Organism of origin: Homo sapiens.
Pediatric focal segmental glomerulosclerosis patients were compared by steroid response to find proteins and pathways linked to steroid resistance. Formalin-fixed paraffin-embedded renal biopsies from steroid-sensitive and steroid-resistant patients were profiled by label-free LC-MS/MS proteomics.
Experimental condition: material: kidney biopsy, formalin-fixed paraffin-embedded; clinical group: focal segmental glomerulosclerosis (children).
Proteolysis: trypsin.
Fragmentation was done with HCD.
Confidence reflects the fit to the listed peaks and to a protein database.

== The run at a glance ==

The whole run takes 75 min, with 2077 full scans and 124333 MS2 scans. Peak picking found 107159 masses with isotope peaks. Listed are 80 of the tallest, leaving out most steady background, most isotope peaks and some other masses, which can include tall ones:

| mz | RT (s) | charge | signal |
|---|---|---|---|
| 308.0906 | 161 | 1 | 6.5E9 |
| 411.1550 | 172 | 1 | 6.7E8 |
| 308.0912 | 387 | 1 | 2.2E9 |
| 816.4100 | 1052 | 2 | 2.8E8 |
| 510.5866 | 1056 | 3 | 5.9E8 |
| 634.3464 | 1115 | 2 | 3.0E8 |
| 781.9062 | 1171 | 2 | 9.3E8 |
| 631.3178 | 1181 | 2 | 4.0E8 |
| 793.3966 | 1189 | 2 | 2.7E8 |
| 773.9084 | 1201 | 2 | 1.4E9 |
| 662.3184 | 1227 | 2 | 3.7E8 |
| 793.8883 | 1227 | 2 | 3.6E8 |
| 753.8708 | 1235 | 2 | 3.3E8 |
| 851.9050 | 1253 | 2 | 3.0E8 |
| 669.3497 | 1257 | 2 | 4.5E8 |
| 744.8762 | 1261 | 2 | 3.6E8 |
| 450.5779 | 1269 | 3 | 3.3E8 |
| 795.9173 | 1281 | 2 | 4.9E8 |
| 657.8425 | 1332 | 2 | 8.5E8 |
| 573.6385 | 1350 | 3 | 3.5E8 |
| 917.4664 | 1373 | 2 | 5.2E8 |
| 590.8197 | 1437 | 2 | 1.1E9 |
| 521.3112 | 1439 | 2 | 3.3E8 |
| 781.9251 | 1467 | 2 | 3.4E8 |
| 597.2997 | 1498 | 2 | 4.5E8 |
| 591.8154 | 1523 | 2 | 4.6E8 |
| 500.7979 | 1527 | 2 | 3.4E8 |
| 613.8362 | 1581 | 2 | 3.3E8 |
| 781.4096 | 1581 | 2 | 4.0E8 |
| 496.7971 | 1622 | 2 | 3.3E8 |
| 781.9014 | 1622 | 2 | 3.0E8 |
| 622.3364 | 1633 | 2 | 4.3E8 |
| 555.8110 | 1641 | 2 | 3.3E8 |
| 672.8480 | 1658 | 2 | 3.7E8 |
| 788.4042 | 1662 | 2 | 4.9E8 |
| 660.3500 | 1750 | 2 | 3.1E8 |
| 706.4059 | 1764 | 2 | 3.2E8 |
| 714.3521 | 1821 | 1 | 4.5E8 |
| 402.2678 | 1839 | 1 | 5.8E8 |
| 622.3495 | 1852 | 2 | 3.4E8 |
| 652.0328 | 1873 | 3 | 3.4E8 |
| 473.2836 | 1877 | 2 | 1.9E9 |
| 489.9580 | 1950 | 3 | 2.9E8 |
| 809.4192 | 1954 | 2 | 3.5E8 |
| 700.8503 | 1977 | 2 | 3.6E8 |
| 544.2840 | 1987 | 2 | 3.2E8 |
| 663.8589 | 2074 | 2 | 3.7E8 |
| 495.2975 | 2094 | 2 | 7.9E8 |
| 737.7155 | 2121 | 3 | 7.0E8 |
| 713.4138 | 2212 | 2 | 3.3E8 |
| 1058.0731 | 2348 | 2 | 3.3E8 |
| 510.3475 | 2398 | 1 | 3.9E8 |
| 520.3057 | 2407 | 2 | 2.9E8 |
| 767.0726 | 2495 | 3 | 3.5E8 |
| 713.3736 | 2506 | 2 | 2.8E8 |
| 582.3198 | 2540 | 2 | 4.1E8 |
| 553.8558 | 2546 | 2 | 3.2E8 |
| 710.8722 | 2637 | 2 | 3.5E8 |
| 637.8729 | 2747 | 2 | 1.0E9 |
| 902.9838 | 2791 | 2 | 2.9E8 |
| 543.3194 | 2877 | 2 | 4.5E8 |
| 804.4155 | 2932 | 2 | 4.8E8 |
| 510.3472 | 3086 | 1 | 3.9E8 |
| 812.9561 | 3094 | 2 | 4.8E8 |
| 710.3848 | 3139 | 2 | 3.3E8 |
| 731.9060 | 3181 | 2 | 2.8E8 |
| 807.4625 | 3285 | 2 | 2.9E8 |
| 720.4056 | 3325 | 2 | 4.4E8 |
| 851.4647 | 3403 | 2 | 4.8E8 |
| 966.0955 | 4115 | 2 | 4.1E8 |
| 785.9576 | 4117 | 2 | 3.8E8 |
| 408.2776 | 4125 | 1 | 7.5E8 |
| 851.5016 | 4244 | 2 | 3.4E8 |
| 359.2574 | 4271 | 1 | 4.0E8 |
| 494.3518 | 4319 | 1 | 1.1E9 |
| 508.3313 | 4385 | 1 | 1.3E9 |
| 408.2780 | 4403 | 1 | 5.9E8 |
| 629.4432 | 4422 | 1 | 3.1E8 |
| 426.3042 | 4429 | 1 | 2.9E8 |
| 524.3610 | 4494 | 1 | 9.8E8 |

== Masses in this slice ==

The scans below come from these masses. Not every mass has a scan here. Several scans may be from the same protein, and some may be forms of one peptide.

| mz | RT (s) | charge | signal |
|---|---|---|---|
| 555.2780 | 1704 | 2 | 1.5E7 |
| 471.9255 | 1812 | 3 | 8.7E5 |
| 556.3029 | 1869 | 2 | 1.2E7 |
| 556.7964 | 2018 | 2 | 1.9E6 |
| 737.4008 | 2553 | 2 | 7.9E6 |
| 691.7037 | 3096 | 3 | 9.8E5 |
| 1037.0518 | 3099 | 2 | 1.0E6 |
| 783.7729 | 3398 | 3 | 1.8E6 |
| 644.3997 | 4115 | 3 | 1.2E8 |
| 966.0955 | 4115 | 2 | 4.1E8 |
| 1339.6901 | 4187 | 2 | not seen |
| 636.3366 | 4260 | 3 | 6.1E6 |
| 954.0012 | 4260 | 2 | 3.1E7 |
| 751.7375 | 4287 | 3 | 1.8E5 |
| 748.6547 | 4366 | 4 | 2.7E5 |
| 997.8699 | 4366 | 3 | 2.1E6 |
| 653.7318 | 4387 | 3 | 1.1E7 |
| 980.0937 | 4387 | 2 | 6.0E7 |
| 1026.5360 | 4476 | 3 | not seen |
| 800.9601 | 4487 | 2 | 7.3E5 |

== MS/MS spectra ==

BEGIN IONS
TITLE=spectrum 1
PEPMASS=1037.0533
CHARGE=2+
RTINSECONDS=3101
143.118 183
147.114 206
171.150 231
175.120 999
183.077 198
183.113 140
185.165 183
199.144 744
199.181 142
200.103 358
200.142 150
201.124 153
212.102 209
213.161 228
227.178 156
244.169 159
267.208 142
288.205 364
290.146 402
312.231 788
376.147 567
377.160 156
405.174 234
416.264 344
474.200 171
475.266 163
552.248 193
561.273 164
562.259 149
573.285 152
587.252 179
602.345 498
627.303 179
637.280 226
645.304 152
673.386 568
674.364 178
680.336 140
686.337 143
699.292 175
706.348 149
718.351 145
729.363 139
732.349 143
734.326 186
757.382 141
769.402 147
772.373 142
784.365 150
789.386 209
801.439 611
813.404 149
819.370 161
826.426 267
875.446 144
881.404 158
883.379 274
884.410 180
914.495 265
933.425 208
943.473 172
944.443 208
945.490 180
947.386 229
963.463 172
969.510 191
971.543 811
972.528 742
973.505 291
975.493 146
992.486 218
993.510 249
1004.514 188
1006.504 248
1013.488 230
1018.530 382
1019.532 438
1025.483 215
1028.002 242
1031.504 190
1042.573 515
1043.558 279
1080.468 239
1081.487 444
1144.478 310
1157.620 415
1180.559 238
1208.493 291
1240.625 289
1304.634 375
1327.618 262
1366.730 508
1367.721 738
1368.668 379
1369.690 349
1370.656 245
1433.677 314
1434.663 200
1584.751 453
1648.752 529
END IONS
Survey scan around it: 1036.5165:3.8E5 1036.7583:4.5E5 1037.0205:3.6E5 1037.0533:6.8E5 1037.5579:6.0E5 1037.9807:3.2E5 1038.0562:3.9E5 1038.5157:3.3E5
Call: VVLLSQEM[Oxidation]DAGLQAWQLR
Match confidence: 99%
Runners-up: none
Ions assigned:
175.12  y1
971.54  y8
312.23  b3
199.14  b2
801.44  y6
673.39  y5
1648.75  y14
1042.57  y9
602.35  y4
1157.62  y10
1304.63  y11
288.21  y2
1369.69  y12-CH4SO
416.26  y3
1433.68  y12
171.15  a2
1013.49  b9-H2O
1031.50  b9
772.37  y13-H2O(2+)

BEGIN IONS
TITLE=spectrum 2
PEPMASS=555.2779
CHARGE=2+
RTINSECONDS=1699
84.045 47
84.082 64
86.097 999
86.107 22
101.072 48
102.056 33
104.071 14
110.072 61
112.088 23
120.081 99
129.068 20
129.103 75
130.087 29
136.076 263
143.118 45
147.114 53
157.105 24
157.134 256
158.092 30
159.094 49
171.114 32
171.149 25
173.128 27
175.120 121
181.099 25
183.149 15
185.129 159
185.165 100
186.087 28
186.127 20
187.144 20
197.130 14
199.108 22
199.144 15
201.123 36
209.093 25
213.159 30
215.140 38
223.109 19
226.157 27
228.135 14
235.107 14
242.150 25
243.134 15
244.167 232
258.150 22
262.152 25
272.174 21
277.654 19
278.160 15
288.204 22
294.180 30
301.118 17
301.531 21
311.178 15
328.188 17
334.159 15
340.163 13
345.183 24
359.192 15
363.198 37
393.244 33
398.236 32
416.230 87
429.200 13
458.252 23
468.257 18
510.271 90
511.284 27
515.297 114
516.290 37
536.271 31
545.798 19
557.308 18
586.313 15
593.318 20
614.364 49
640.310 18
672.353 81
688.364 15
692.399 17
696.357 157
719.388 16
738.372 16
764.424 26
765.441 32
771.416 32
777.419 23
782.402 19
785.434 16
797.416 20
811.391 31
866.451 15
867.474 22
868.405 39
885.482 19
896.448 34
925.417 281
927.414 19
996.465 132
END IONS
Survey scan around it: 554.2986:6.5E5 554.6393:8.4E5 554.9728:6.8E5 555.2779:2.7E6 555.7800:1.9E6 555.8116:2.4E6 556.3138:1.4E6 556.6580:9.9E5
Call: LAGGDWFTSR
Match confidence: 99%
Runners-up: none
Ions assigned:
86.10  immonium L/I
925.42  y8
157.13  a2
185.13  b2
696.36  y5
996.47  y9
175.12  y1
120.08  immonium F
510.27  y4
159.09  immonium W
101.07  int AG-CO
868.41  y7
363.20  y3
158.09  y1-NH3
186.09  int AGG
242.15  b3
262.15  y2
345.18  y3-H2O
112.09  immonium R-NH3
129.07  int AG
301.12  int AGGD
334.16  int WF
340.16  y5-NH3(2+)

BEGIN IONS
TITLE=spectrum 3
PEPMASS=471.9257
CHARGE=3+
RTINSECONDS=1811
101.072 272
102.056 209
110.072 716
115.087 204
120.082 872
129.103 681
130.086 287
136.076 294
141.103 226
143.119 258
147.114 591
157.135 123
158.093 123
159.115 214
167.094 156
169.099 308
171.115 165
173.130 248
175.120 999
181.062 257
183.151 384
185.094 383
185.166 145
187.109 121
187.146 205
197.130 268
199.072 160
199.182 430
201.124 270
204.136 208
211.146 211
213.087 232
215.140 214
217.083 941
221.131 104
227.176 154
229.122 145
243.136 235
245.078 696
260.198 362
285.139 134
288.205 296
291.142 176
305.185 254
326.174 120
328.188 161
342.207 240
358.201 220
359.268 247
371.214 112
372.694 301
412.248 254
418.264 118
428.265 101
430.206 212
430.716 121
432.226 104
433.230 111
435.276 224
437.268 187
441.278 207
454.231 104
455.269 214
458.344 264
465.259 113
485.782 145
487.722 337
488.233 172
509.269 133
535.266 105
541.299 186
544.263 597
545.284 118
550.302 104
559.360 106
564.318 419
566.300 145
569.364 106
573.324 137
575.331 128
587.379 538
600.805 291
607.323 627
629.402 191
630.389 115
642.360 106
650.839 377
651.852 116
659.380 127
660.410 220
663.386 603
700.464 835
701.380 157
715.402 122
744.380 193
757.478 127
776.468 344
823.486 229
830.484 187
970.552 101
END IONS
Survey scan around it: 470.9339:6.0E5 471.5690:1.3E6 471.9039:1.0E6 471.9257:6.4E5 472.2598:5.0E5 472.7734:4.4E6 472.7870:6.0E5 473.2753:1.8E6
Call: LSDQFH[Carbamidomethyl]DILIR
Match confidence: 75%
Runners-up: none
Ions assigned:
175.12  y1
120.08  immonium F
110.07  immonium H
607.32  y9(2+)
650.84  y10(2+)
288.21  y2
101.07  immonium Q
201.12  b2
412.25  y6(2+)
173.13  a2
342.21  int DIL
823.49  y6
629.40  y5
541.30  y8-NH3(2+)
485.78  y7(2+)
158.09  y1-NH3
970.55  y7

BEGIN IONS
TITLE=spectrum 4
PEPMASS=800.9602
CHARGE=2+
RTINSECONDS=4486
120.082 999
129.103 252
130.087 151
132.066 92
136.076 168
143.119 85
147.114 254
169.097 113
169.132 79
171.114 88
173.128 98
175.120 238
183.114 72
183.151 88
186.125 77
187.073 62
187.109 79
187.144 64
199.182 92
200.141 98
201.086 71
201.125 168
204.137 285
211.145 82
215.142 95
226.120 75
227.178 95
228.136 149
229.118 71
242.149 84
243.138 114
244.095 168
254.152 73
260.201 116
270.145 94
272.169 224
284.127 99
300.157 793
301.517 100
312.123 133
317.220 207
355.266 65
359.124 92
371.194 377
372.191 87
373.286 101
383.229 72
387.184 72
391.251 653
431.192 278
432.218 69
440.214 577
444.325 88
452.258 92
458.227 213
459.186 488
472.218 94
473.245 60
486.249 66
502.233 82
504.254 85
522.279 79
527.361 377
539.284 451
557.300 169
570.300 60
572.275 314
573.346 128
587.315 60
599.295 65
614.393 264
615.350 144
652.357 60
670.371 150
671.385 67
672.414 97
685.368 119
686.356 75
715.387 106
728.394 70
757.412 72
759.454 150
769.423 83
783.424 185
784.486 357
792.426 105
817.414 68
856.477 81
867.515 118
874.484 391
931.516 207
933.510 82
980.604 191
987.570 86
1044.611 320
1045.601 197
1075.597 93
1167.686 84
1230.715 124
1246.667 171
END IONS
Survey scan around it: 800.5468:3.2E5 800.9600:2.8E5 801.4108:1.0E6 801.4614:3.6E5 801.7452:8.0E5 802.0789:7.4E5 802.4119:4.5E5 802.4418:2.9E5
Call: [Formyl]-SALASVIM[Oxidation]GLSPILGK
Match confidence: 90%
Runners-up: none
Ions assigned:
300.16  b3
440.21  b5-H2O
539.28  b6-H2O
371.19  b4
527.36  y5
784.49  y8
1044.61  y10
204.14  y2
614.39  y6
147.11  y1
129.10  y1-H2O
458.23  b5
931.52  y9
317.22  y3
557.30  b6
130.09  y1-NH3
670.37  b7
1230.72  y12
792.43  precursor-NH3(2+)
187.11  y2-NH3
186.13  y2-H2O
817.41  b8
187.07  b2
652.36  b7-H2O

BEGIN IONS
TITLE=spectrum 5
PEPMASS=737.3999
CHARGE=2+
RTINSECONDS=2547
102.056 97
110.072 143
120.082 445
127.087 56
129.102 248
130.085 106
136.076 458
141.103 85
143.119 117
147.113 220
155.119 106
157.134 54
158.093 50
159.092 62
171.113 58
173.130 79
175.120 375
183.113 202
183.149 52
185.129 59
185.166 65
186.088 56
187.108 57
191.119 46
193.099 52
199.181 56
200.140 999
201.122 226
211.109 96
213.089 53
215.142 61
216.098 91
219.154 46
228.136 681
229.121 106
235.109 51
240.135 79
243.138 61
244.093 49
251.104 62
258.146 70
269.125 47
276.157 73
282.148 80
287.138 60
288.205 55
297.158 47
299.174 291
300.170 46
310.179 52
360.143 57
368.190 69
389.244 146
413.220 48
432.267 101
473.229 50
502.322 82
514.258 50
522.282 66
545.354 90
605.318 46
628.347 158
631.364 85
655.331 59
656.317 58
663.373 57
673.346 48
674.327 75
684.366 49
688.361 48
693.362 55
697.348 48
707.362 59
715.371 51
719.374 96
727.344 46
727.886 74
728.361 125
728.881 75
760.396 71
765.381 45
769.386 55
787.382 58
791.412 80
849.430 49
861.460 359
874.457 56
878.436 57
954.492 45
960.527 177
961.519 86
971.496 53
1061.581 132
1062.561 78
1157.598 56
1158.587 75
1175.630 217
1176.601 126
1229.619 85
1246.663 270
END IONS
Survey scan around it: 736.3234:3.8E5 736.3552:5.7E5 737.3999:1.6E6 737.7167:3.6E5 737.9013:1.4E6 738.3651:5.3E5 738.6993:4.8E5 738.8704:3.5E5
Call: NLANTVTEEILEK
Match confidence: 99%
Runners-up: none
Ions assigned:
200.14  a2
228.14  b2
861.46  y7
299.17  b3
1246.66  y11
129.10  y1-H2O
147.11  y1
1175.63  y10
960.53  y8
389.24  y3
1061.58  y9
130.09  y1-NH3
102.06  immonium E
211.11  b2-NH3
216.10  int NT
631.36  y5
1229.62  y11-NH3
502.32  y4
282.15  b3-NH3
728.88  precursor-NH3(2+)
1158.59  y10-NH3
276.16  y2
760.40  y6
258.15  y2-H2O
522.28  y9-H2O(2+)
287.14  int ANT
185.13  int LA
360.14  int TEE
1157.60  y10-H2O
186.09  int AN
157.13  int LA-CO
514.26  b5
473.23  int TEEI
158.09  int AN-CO
413.22  b4
697.35  b7-NH3
269.13  int ANT-H2O

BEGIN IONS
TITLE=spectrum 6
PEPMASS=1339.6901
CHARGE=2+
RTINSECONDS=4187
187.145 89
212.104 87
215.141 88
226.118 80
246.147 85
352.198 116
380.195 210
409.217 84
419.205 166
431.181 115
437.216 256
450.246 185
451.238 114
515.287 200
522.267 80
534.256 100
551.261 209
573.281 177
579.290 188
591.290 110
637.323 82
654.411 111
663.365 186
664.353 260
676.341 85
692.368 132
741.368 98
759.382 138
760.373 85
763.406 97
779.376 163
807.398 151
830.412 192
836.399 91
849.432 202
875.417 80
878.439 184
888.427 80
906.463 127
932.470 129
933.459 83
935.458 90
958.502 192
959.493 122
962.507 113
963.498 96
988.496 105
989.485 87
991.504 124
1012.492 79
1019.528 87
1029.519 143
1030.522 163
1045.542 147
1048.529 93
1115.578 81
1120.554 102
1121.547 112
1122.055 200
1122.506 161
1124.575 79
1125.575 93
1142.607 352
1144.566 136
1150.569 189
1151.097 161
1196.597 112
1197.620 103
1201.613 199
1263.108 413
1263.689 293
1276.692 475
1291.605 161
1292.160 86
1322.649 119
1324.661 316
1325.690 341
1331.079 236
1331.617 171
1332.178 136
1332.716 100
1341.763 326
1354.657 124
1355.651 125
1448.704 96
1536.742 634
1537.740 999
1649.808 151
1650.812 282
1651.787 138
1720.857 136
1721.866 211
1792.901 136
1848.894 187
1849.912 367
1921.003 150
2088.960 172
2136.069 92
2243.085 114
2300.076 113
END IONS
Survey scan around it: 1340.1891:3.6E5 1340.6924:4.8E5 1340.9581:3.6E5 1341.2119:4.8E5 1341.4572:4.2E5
Call: PGPGAGPGPAAGAALPDQSFLWNVFQR
Match confidence: 99%
Runners-up: none
Ions assigned:
1537.74  y12+i
1536.74  y12
1142.61  b15
1324.66  y10
437.22  b6
1721.87  y14+i
380.20  b5
849.43  y6
830.41  b11
663.37  y5
450.25  y3
573.28  b8-H2O
419.21  b6-H2O
1030.52  b14+i
1029.52  b14
759.38  b10
1720.86  y14
1355.65  b17+i
1354.66  b17
352.20  a5
962.51  y7
591.29  b8
741.37  b10-H2O
1125.58  b15-H2O+i
212.10  int GPG
409.22  a6
226.12  int PGA
1124.58  b15-H2O

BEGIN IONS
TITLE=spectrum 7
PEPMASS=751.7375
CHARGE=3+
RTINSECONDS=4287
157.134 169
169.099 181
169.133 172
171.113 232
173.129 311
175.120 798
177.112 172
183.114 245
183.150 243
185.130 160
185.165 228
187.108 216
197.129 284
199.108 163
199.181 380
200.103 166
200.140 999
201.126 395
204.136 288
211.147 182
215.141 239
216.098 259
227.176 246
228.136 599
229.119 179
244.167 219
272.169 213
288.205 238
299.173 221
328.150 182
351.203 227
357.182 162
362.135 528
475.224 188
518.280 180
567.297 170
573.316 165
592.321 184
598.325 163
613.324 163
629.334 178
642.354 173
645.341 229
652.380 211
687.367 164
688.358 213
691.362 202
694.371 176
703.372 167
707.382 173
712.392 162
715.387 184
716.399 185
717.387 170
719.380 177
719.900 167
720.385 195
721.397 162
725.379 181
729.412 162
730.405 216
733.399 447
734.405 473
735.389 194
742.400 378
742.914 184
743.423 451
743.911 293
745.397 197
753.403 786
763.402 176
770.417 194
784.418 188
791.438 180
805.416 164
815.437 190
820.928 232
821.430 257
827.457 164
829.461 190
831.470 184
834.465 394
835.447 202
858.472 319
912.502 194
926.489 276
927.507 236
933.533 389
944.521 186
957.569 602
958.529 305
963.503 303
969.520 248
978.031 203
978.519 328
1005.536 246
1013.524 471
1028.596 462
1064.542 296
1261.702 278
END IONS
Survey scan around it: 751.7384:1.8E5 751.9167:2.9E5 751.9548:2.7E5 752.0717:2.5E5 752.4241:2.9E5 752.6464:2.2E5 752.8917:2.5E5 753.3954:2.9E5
Call: NLANTVTEEILE[Methyl]KAFSQFGK
Match confidence: 10%
Runners-up: NLANTVTE[Methyl]EILEKAFSQFGK (prob. 10%); NLANTVTEE[Methyl]ILEKAFSQFGK (prob. 10%); NLANTVTEEILEK[Methyl]AFSQFGK (prob. 5%)
Ions assigned, assuming the first:
200.14  a2
228.14  b2
1013.52  y18(2+)
204.14  y2
821.43  y14(2+)+i
820.93  y14(2+)
351.20  y3
299.17  b3
187.11  y2-NH3
835.45  b15-H2O(2+)
770.42  y13(2+)
735.39  b13(2+)
912.50  y8
613.32  b6
357.18  y6(2+)

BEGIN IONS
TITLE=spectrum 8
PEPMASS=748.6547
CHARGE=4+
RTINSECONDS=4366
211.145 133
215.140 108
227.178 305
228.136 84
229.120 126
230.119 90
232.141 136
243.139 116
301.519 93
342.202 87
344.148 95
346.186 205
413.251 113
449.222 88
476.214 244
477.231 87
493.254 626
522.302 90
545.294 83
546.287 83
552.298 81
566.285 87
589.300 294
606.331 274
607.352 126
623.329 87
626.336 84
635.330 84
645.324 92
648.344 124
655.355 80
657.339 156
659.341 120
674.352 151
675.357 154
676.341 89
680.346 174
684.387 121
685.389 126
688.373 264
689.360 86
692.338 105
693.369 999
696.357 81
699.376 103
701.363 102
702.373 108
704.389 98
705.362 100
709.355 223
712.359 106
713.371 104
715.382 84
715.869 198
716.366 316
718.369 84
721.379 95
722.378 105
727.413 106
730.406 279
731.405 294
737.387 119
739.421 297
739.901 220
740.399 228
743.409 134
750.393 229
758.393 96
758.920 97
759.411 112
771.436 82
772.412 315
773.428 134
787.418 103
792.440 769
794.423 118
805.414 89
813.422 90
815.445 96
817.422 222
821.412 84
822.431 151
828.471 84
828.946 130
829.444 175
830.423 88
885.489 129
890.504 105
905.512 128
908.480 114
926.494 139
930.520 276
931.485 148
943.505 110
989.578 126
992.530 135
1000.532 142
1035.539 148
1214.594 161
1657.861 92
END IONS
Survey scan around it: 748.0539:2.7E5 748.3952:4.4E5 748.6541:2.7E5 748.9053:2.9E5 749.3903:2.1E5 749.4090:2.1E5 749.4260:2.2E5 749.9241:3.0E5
Call: LLADPTGAFGK[Methyl]ETDLLLDDSLVSIFGNR
Match confidence: 55%
Runners-up: LLADPTGAFGKE[Methyl]TDLLLDDSLVSIFGNR (prob. 15%); LLADPTGAFGKETD[Methyl]LLLDDSLVSIFGNR (prob. 10%)
Ions assigned, assuming the first:
693.37  y6
792.44  y7
493.25  y4
716.37  y13-NH3(2+)
772.41  b15(2+)
227.18  b2
589.30  y5-NH3
606.33  y5
346.19  y3
715.87  b14(2+)
829.44  b16(2+)+i
675.36  y6-H2O
674.35  y25(4+)
1035.54  b20-NH3(2+)
1000.53  b19(2+)
828.95  b16(2+)
885.49  b17(2+)
905.51  y8
659.34  y12-H2O(2+)
794.42  y22(3+)
943.51  b10
344.15  int LDD
721.38  b8-H2O
676.34  y6-NH3
830.42  y15-NH3(2+)
342.20  int DLL
545.29  y10-H2O(2+)

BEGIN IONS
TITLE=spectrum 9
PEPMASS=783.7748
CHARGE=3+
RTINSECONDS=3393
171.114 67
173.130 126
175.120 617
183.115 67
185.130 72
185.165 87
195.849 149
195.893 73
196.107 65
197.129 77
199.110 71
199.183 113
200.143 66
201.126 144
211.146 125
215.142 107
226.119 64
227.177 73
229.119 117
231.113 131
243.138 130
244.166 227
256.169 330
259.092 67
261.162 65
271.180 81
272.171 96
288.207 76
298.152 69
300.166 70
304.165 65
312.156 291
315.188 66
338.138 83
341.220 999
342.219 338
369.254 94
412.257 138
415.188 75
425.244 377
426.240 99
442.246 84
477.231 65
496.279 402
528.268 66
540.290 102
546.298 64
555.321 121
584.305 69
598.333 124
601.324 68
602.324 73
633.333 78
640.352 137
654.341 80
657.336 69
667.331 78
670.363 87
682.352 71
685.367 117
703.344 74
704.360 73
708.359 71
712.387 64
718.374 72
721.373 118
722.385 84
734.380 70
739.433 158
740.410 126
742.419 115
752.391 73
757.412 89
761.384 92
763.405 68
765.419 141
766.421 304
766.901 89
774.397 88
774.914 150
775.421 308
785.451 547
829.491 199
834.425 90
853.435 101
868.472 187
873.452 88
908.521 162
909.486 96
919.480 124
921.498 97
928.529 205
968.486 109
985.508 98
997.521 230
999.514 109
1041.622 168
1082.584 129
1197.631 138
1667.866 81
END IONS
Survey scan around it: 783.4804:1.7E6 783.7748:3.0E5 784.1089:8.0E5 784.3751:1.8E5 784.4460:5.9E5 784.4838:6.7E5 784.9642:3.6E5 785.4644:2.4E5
Call: AAILWKPGAPFSIEEVEVAPPK
Match confidence: 99%
Runners-up: none
Ions assigned:
341.22  y3
342.22  b6(2+)
256.17  b3
997.52  y9
244.17  y2
868.47  y8
908.52  b9
739.43  y7
1197.63  y11
412.26  y4
555.32  b5
721.37  y13(2+)
369.25  b4
171.11  y3(2+)
226.12  int PGA
712.39  y13-H2O(2+)

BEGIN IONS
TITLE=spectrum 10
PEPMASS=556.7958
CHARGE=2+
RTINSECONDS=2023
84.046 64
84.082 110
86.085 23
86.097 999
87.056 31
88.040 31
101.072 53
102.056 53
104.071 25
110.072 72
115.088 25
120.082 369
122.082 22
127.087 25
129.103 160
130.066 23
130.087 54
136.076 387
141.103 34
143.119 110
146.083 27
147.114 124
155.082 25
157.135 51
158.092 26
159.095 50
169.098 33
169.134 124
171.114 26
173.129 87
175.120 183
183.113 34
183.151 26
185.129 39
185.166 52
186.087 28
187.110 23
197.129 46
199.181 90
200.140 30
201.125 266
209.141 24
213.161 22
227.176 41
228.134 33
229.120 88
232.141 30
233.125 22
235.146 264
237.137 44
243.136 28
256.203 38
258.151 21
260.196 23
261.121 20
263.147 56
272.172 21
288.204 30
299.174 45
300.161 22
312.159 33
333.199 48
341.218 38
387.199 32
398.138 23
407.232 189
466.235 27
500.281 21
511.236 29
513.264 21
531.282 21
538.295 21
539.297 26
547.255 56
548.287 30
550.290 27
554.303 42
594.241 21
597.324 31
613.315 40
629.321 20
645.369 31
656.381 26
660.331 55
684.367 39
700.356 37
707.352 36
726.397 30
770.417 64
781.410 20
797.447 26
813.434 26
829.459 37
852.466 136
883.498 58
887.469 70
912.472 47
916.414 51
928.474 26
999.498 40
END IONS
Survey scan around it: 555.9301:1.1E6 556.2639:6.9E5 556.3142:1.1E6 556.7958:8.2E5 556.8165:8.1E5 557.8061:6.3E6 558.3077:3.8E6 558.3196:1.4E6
Call: ISGQ[Deamidated]LFFSGR
Match confidence: 75%
Runners-up: none
Ions assigned:
86.10  immonium L/I
120.08  immonium F
201.13  b2
175.12  y1
173.13  a2
912.47  y8
613.32  y5
999.50  y9
183.11  b2-H2O
232.14  y2
726.40  y6
548.29  precursor-NH3(2+)
158.09  y1-NH3
258.15  b3
500.28  b5

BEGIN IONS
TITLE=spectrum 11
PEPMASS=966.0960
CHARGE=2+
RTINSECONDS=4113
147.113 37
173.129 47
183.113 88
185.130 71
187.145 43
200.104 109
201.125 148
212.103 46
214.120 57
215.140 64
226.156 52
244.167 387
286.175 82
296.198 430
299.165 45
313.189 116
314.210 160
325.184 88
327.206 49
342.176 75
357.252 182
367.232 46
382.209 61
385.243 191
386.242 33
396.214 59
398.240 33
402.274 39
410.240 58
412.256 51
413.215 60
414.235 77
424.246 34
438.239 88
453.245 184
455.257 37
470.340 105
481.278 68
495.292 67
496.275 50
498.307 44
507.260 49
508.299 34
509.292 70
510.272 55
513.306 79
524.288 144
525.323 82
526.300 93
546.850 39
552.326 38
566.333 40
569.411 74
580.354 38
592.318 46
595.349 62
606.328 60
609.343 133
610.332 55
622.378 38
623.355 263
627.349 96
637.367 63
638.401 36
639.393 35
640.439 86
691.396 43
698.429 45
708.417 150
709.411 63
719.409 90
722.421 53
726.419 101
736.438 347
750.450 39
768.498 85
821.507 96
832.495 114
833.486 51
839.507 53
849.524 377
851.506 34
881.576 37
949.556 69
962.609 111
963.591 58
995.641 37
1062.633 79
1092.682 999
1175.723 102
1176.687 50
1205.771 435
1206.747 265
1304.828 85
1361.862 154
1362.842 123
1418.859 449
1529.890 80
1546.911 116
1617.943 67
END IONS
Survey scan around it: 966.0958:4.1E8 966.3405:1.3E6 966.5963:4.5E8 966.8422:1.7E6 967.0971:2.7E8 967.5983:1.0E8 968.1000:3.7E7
Call: VTIAQGGVLPNIQAVLLPK
Match confidence: 99%
Runners-up: none
Ions assigned:
1092.68  y10
1418.86  y14
1205.77  y11
296.20  b3-H2O
244.17  y2
623.36  int PNIQAV
385.24  b4
453.25  int PNIQ
357.25  y3
314.21  b3
1361.86  y13
708.42  b8-H2O
201.13  b2
524.29  int PNIQA
609.34  b7-H2O
1546.91  y15
313.19  int IAQ
200.10  int AQ
470.34  y4
726.42  b8
627.35  b7
183.11  b2-H2O
640.44  y6
768.50  y7
1304.83  y12
1529.89  y15-NH3
513.31  b5
414.24  int TIAQ
569.41  y5
185.13  int IA
1617.94  y16
495.29  b5-H2O
215.14  int TI
214.12  int GGV
839.51  b9
226.16  y2-H2O
412.26  int IQAV
496.28  b5-NH3
327.21  int GGVL
173.13  a2
212.10  int PN
367.23  b4-H2O
498.31  y9(2+)
187.15  int TI-CO
546.85  y10(2+)
995.64  y9
147.11  y1
881.58  y8

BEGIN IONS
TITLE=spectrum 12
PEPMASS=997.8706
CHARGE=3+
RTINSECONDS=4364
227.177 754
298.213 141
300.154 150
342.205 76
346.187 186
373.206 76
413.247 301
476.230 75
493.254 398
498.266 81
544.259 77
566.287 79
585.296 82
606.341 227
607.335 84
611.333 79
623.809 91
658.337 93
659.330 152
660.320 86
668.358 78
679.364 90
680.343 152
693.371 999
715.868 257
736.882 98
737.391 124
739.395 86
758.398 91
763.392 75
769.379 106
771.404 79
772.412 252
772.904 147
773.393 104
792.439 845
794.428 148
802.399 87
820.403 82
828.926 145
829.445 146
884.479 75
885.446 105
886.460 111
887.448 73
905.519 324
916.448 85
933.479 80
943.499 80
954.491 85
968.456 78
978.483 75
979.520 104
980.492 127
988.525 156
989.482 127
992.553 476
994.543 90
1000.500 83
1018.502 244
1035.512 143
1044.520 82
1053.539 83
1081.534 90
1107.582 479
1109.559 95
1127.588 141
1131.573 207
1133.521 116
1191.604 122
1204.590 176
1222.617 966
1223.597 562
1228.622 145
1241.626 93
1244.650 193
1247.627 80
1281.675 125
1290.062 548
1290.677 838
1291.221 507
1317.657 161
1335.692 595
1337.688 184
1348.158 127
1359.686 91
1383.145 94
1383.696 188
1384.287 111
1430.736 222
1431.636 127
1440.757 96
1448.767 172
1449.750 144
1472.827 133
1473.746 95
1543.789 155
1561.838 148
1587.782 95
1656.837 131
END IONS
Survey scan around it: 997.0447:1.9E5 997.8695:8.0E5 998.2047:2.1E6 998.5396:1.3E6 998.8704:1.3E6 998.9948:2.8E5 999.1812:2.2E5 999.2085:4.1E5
Call: LLADPTGAFGK[Methyl]ETDLLLDDSLVSIFGNR
Match confidence: 60%
Runners-up: LLADPTGAFGKE[Methyl]TDLLLDDSLVSIFGNR (prob. 20%); LLADPTGAFGKETD[Methyl]LLLDDSLVSIFGNR (prob. 10%)
Ions assigned, assuming the first:
693.37  y6
1222.62  y11
792.44  y7
227.18  b2
1335.69  y12
1107.58  y10
992.55  y9
493.25  y4
905.52  y8
413.25  b4
715.87  b14(2+)
772.41  b15(2+)
606.34  y5
1430.74  b14
346.19  y3
1204.59  y11-H2O
1448.77  y13
1317.66  y12-H2O
1543.79  b15
300.15  int LAD
1561.84  y14
772.90  y14-NH3(2+)
1035.51  b20-NH3(2+)
298.21  b3
1281.68  y24-NH3(2+)
886.46  b9
658.34  b13(2+)
1241.63  y23(2+)
739.40  b8
1000.50  b19(2+)
1053.54  y19(2+)
943.50  b10
611.33  b6
668.36  b7
342.21  int DLL
373.21  int K[Methyl]ET
763.39  b15-H2O(2+)
476.23  y4-NH3

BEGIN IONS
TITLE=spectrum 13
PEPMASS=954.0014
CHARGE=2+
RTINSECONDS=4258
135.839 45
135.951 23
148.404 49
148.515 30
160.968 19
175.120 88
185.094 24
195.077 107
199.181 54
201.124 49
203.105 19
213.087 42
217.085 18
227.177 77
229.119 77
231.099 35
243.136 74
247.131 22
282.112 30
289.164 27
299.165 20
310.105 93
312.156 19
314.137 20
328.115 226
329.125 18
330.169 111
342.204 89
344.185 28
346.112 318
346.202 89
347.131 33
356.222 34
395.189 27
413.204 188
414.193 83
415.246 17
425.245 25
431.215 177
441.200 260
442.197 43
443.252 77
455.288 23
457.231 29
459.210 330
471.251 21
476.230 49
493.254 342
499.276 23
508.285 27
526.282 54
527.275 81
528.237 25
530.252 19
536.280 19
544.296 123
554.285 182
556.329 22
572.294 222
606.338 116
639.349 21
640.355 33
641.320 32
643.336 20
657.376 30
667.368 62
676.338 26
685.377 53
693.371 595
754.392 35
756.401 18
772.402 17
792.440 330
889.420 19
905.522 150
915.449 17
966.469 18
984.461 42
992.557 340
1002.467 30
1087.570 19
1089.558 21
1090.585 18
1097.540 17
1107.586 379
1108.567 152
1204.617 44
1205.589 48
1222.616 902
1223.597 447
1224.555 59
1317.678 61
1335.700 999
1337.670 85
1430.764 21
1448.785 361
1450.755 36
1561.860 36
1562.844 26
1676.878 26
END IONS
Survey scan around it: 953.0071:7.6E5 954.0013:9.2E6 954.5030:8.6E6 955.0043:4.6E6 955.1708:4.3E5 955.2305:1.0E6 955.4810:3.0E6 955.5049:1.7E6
Call: ETDLLLDDSLVSIFGNR
Match confidence: 99%
Runners-up: none
Ions assigned:
1335.70  y12
1222.62  y11
693.37  y6
1107.59  y10
1448.79  y13
493.25  y4
992.56  y9
459.21  b4
792.44  y7
441.20  b4-H2O
328.12  b3-H2O
572.29  b5
431.22  a4
905.52  y8
544.30  a5
606.34  y5
330.17  int TDL
342.20  int DLL
175.12  y1
227.18  int LL
443.25  int TDLL
229.12  int DL
667.37  b6-H2O
1317.68  y12-H2O
199.18  int LL-CO
685.38  b6
201.12  int SL
476.23  y4-NH3
1205.59  y11-NH3
984.46  b9-H2O
213.09  b2-H2O
1561.86  y14
231.10  b2
1002.47  b9
457.23  int LLDD
289.16  y2
676.34  y6-NH3
1676.88  y15
455.29  int DLLL
1430.76  y13-H2O
203.11  a2
312.16  int TDL-H2O
217.09  int TD
1097.54  b10-H2O

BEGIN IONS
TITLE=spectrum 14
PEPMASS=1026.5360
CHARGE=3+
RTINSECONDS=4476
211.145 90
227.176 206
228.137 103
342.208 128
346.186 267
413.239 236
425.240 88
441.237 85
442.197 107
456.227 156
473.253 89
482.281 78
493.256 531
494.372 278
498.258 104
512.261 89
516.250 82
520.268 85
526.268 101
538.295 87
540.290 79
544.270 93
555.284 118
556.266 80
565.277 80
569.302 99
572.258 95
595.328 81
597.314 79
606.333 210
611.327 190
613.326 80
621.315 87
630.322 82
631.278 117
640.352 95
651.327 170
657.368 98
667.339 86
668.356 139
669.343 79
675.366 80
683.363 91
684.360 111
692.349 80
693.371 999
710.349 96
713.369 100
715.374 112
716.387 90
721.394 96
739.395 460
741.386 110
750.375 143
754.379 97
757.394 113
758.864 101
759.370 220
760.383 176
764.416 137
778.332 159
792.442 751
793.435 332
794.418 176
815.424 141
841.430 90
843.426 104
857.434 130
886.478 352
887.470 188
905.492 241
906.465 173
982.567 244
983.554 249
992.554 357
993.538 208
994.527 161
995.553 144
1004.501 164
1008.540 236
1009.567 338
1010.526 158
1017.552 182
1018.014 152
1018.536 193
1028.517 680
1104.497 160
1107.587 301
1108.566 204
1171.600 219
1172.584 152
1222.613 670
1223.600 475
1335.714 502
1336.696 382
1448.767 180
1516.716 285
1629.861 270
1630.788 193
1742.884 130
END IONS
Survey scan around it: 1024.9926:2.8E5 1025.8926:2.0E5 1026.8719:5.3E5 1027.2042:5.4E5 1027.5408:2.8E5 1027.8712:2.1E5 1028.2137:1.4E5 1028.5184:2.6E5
Relative to scan 13, the neutral mass is about 1170.60 Da heavier. The peaks in common include that scan's y5, y6, y7, y9, y10, y11, y12 and y13. Shifted by that mass: that scan's b5 to 1742.88 (b16 here).
Call: LLADPTGAFGK[Succinyl]ETDLLLDDSLVSIFGNR
Match confidence: 90%
Runners-up: none
Ions assigned:
693.37  y6
792.44  y7
1222.61  y11
493.26  y4
1335.71  y12
739.40  b8
992.55  y9
886.48  b9
1107.59  y10
1516.72  b14
346.19  y3
413.24  b4
1171.60  b11
606.33  y5
227.18  b2
1448.77  y13
668.36  b7
1742.88  b16
758.86  b14(2+)
721.39  b8-H2O
716.39  y13-NH3(2+)
692.35  b13-H2O(2+)
675.37  y6-H2O

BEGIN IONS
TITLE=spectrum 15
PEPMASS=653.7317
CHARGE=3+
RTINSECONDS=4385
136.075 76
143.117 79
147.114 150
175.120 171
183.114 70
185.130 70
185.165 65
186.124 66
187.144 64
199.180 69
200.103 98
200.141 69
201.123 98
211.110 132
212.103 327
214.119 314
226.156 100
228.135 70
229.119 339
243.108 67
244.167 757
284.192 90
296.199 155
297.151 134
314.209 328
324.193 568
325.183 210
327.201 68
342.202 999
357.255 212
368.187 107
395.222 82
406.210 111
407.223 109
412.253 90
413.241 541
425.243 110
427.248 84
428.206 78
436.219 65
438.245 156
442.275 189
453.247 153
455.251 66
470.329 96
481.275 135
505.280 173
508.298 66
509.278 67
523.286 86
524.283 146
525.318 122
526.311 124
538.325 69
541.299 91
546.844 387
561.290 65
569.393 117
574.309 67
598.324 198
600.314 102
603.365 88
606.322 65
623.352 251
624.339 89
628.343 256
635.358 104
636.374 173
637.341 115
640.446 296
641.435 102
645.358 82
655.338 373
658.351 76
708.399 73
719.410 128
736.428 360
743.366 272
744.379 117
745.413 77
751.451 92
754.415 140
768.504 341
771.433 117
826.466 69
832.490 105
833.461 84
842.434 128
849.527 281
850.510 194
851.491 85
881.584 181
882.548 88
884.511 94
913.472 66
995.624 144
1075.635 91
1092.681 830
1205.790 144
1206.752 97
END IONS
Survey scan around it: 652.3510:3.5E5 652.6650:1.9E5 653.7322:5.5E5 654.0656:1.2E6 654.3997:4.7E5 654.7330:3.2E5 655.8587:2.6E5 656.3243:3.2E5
Against scan 11, the neutral mass is about 28.00 Da heavier. Recurring here: that scan's y3, y4, y6, y7, y8, y9, y10 and y10(2+). Shifted by that mass: scan 11's b2 to 229.12, b3 to 342.20, b4 to 413.24, b5 to 541.30, b7 to 655.34.
Call: [Formyl]-VTIAQGGVLPNIQAVLLPK
Match confidence: 90%
Runners-up: none
Ions assigned:
342.20  b3
1092.68  y10
244.17  y2
324.19  b3-H2O
413.24  b4
546.84  y10(2+)
655.34  b7
768.50  y7
229.12  b2
314.21  a3
212.10  int PN
214.12  int GGV
640.45  y6
623.35  int PNIQAV
357.26  y3
598.32  b6
881.58  y8
453.25  int PNIQ
147.11  y1
524.28  int PNIQA
995.62  y9
754.42  b8
211.11  b2-H2O
569.39  y5
637.34  b7-H2O
226.16  y2-H2O
200.10  int AQ
201.12  a2
470.33  y4
541.30  b5
1075.64  y10-NH3
523.29  b5-H2O
395.22  b4-H2O
228.14  int NI
185.13  int IA
538.33  y10-NH3(2+)
200.14  int NI-CO
243.11  int QGG

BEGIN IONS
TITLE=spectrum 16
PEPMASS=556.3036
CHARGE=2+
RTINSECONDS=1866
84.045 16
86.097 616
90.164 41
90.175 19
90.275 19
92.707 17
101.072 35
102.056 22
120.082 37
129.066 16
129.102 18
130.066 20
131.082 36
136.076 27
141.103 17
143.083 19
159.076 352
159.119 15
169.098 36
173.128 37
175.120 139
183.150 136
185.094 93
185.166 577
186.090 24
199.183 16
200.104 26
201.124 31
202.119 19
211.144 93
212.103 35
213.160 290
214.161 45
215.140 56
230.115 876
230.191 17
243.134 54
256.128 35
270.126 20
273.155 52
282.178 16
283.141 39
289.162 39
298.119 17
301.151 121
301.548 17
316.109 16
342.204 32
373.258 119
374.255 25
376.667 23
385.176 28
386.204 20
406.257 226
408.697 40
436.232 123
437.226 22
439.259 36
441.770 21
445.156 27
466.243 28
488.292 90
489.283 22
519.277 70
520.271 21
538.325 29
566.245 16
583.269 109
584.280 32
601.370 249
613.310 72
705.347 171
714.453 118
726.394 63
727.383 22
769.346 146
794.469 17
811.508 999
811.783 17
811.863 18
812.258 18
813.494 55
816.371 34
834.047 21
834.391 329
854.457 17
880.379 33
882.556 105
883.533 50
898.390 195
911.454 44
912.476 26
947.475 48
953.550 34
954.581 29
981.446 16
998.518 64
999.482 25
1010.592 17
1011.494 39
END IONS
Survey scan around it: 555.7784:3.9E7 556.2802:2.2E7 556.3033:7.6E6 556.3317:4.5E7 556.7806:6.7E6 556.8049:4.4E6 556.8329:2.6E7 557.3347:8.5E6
Call: ISGQLFFSGR
Match confidence: 90%
Runners-up: none
Ions assigned:
86.10  immonium L/I
175.12  y1
613.31  y5
726.39  y6
120.08  immonium F
173.13  a2
101.07  immonium Q
201.12  b2
466.24  y4
386.20  b4
854.46  y7
84.05  immonium Q-NH3
Likely also present: VLEWM[Oxidation]FNR (2+, m/z 555.78): b2 213.16, y2 289.16, b3 342.20, y3 436.23, y4 583.27, y5 769.35, y6 898.39

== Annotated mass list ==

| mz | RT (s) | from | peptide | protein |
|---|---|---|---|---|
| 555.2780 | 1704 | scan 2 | LAGGDWFTSR | PPP2R1A |
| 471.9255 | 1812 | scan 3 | LSDQFH[Carbamidomethyl]DILIR (uncertain) | PDCD6, if the peptide is right |
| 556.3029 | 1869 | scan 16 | ISGQLFFSGR | ADH6 |
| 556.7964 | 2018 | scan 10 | ISGQ[Deamidated]LFFSGR (uncertain) | ADH6, if the peptide is right |
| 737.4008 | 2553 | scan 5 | NLANTVTEEILEK | SYNCRIP |
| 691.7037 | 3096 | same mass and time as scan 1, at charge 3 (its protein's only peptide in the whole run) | VVLLSQEM[Oxidation]DAGLQAWQLR | MRPL52 (rests on one peptide) |
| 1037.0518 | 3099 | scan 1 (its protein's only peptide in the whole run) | VVLLSQEM[Oxidation]DAGLQAWQLR | MRPL52 (rests on one peptide) |
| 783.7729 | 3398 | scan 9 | AAILWKPGAPFSIEEVEVAPPK | ADH6 |
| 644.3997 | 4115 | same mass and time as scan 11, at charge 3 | VTIAQGGVLPNIQAVLLPK | H2AC6 (or a close relative) |
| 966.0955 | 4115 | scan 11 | VTIAQGGVLPNIQAVLLPK | H2AC6 (or a close relative) |
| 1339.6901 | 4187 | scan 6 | PGPGAGPGPAAGAALPDQSFLWNVFQR | PDCD6 |
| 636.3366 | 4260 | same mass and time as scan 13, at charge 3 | ETDLLLDDSLVSIFGNR | PRDX5 |
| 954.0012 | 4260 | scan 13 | ETDLLLDDSLVSIFGNR | PRDX5 |
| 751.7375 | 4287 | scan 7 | NLANTVTEEILE[Methyl]KAFSQFGK (only a guess) | SYNCRIP, if the peptide is right |
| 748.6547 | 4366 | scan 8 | LLADPTGAFGK[Methyl]ETDLLLDDSLVSIFGNR (site uncertain) | PRDX5 |
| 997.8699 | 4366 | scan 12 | LLADPTGAFGK[Methyl]ETDLLLDDSLVSIFGNR (site uncertain) | PRDX5 |
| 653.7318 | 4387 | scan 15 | [Formyl]-VTIAQGGVLPNIQAVLLPK | H2AC6 (or a close relative) |
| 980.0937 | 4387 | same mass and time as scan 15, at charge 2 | [Formyl]-VTIAQGGVLPNIQAVLLPK | H2AC6 (or a close relative) |
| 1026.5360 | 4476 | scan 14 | LLADPTGAFGK[Succinyl]ETDLLLDDSLVSIFGNR | PRDX5 |
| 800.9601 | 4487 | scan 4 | [Formyl]-SALASVIM[Oxidation]GLSPILGK | PPP2R1A |

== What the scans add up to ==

- Scans 2 and 4: 2 peptides of Serine/threonine-protein phosphatase 2A 65 kDa regulatory subunit A alpha isoform (PPP2R1A, P30153). These scans cover residues 135-144 and 343-358 of its 589 residues.
- Scans 8, 12, 13 and 14: 2 peptides of Peroxiredoxin-5, mitochondrial (PRDX5, P30044). These scans cover residues 149-176 of its 214 residues.
- Scans 9 and 16: 2 peptides of Alcohol dehydrogenase 6 (ADH6, P28332). These scans cover residues 12-33 and 304-313 of its 368 residues. Scan 10 may belong here too.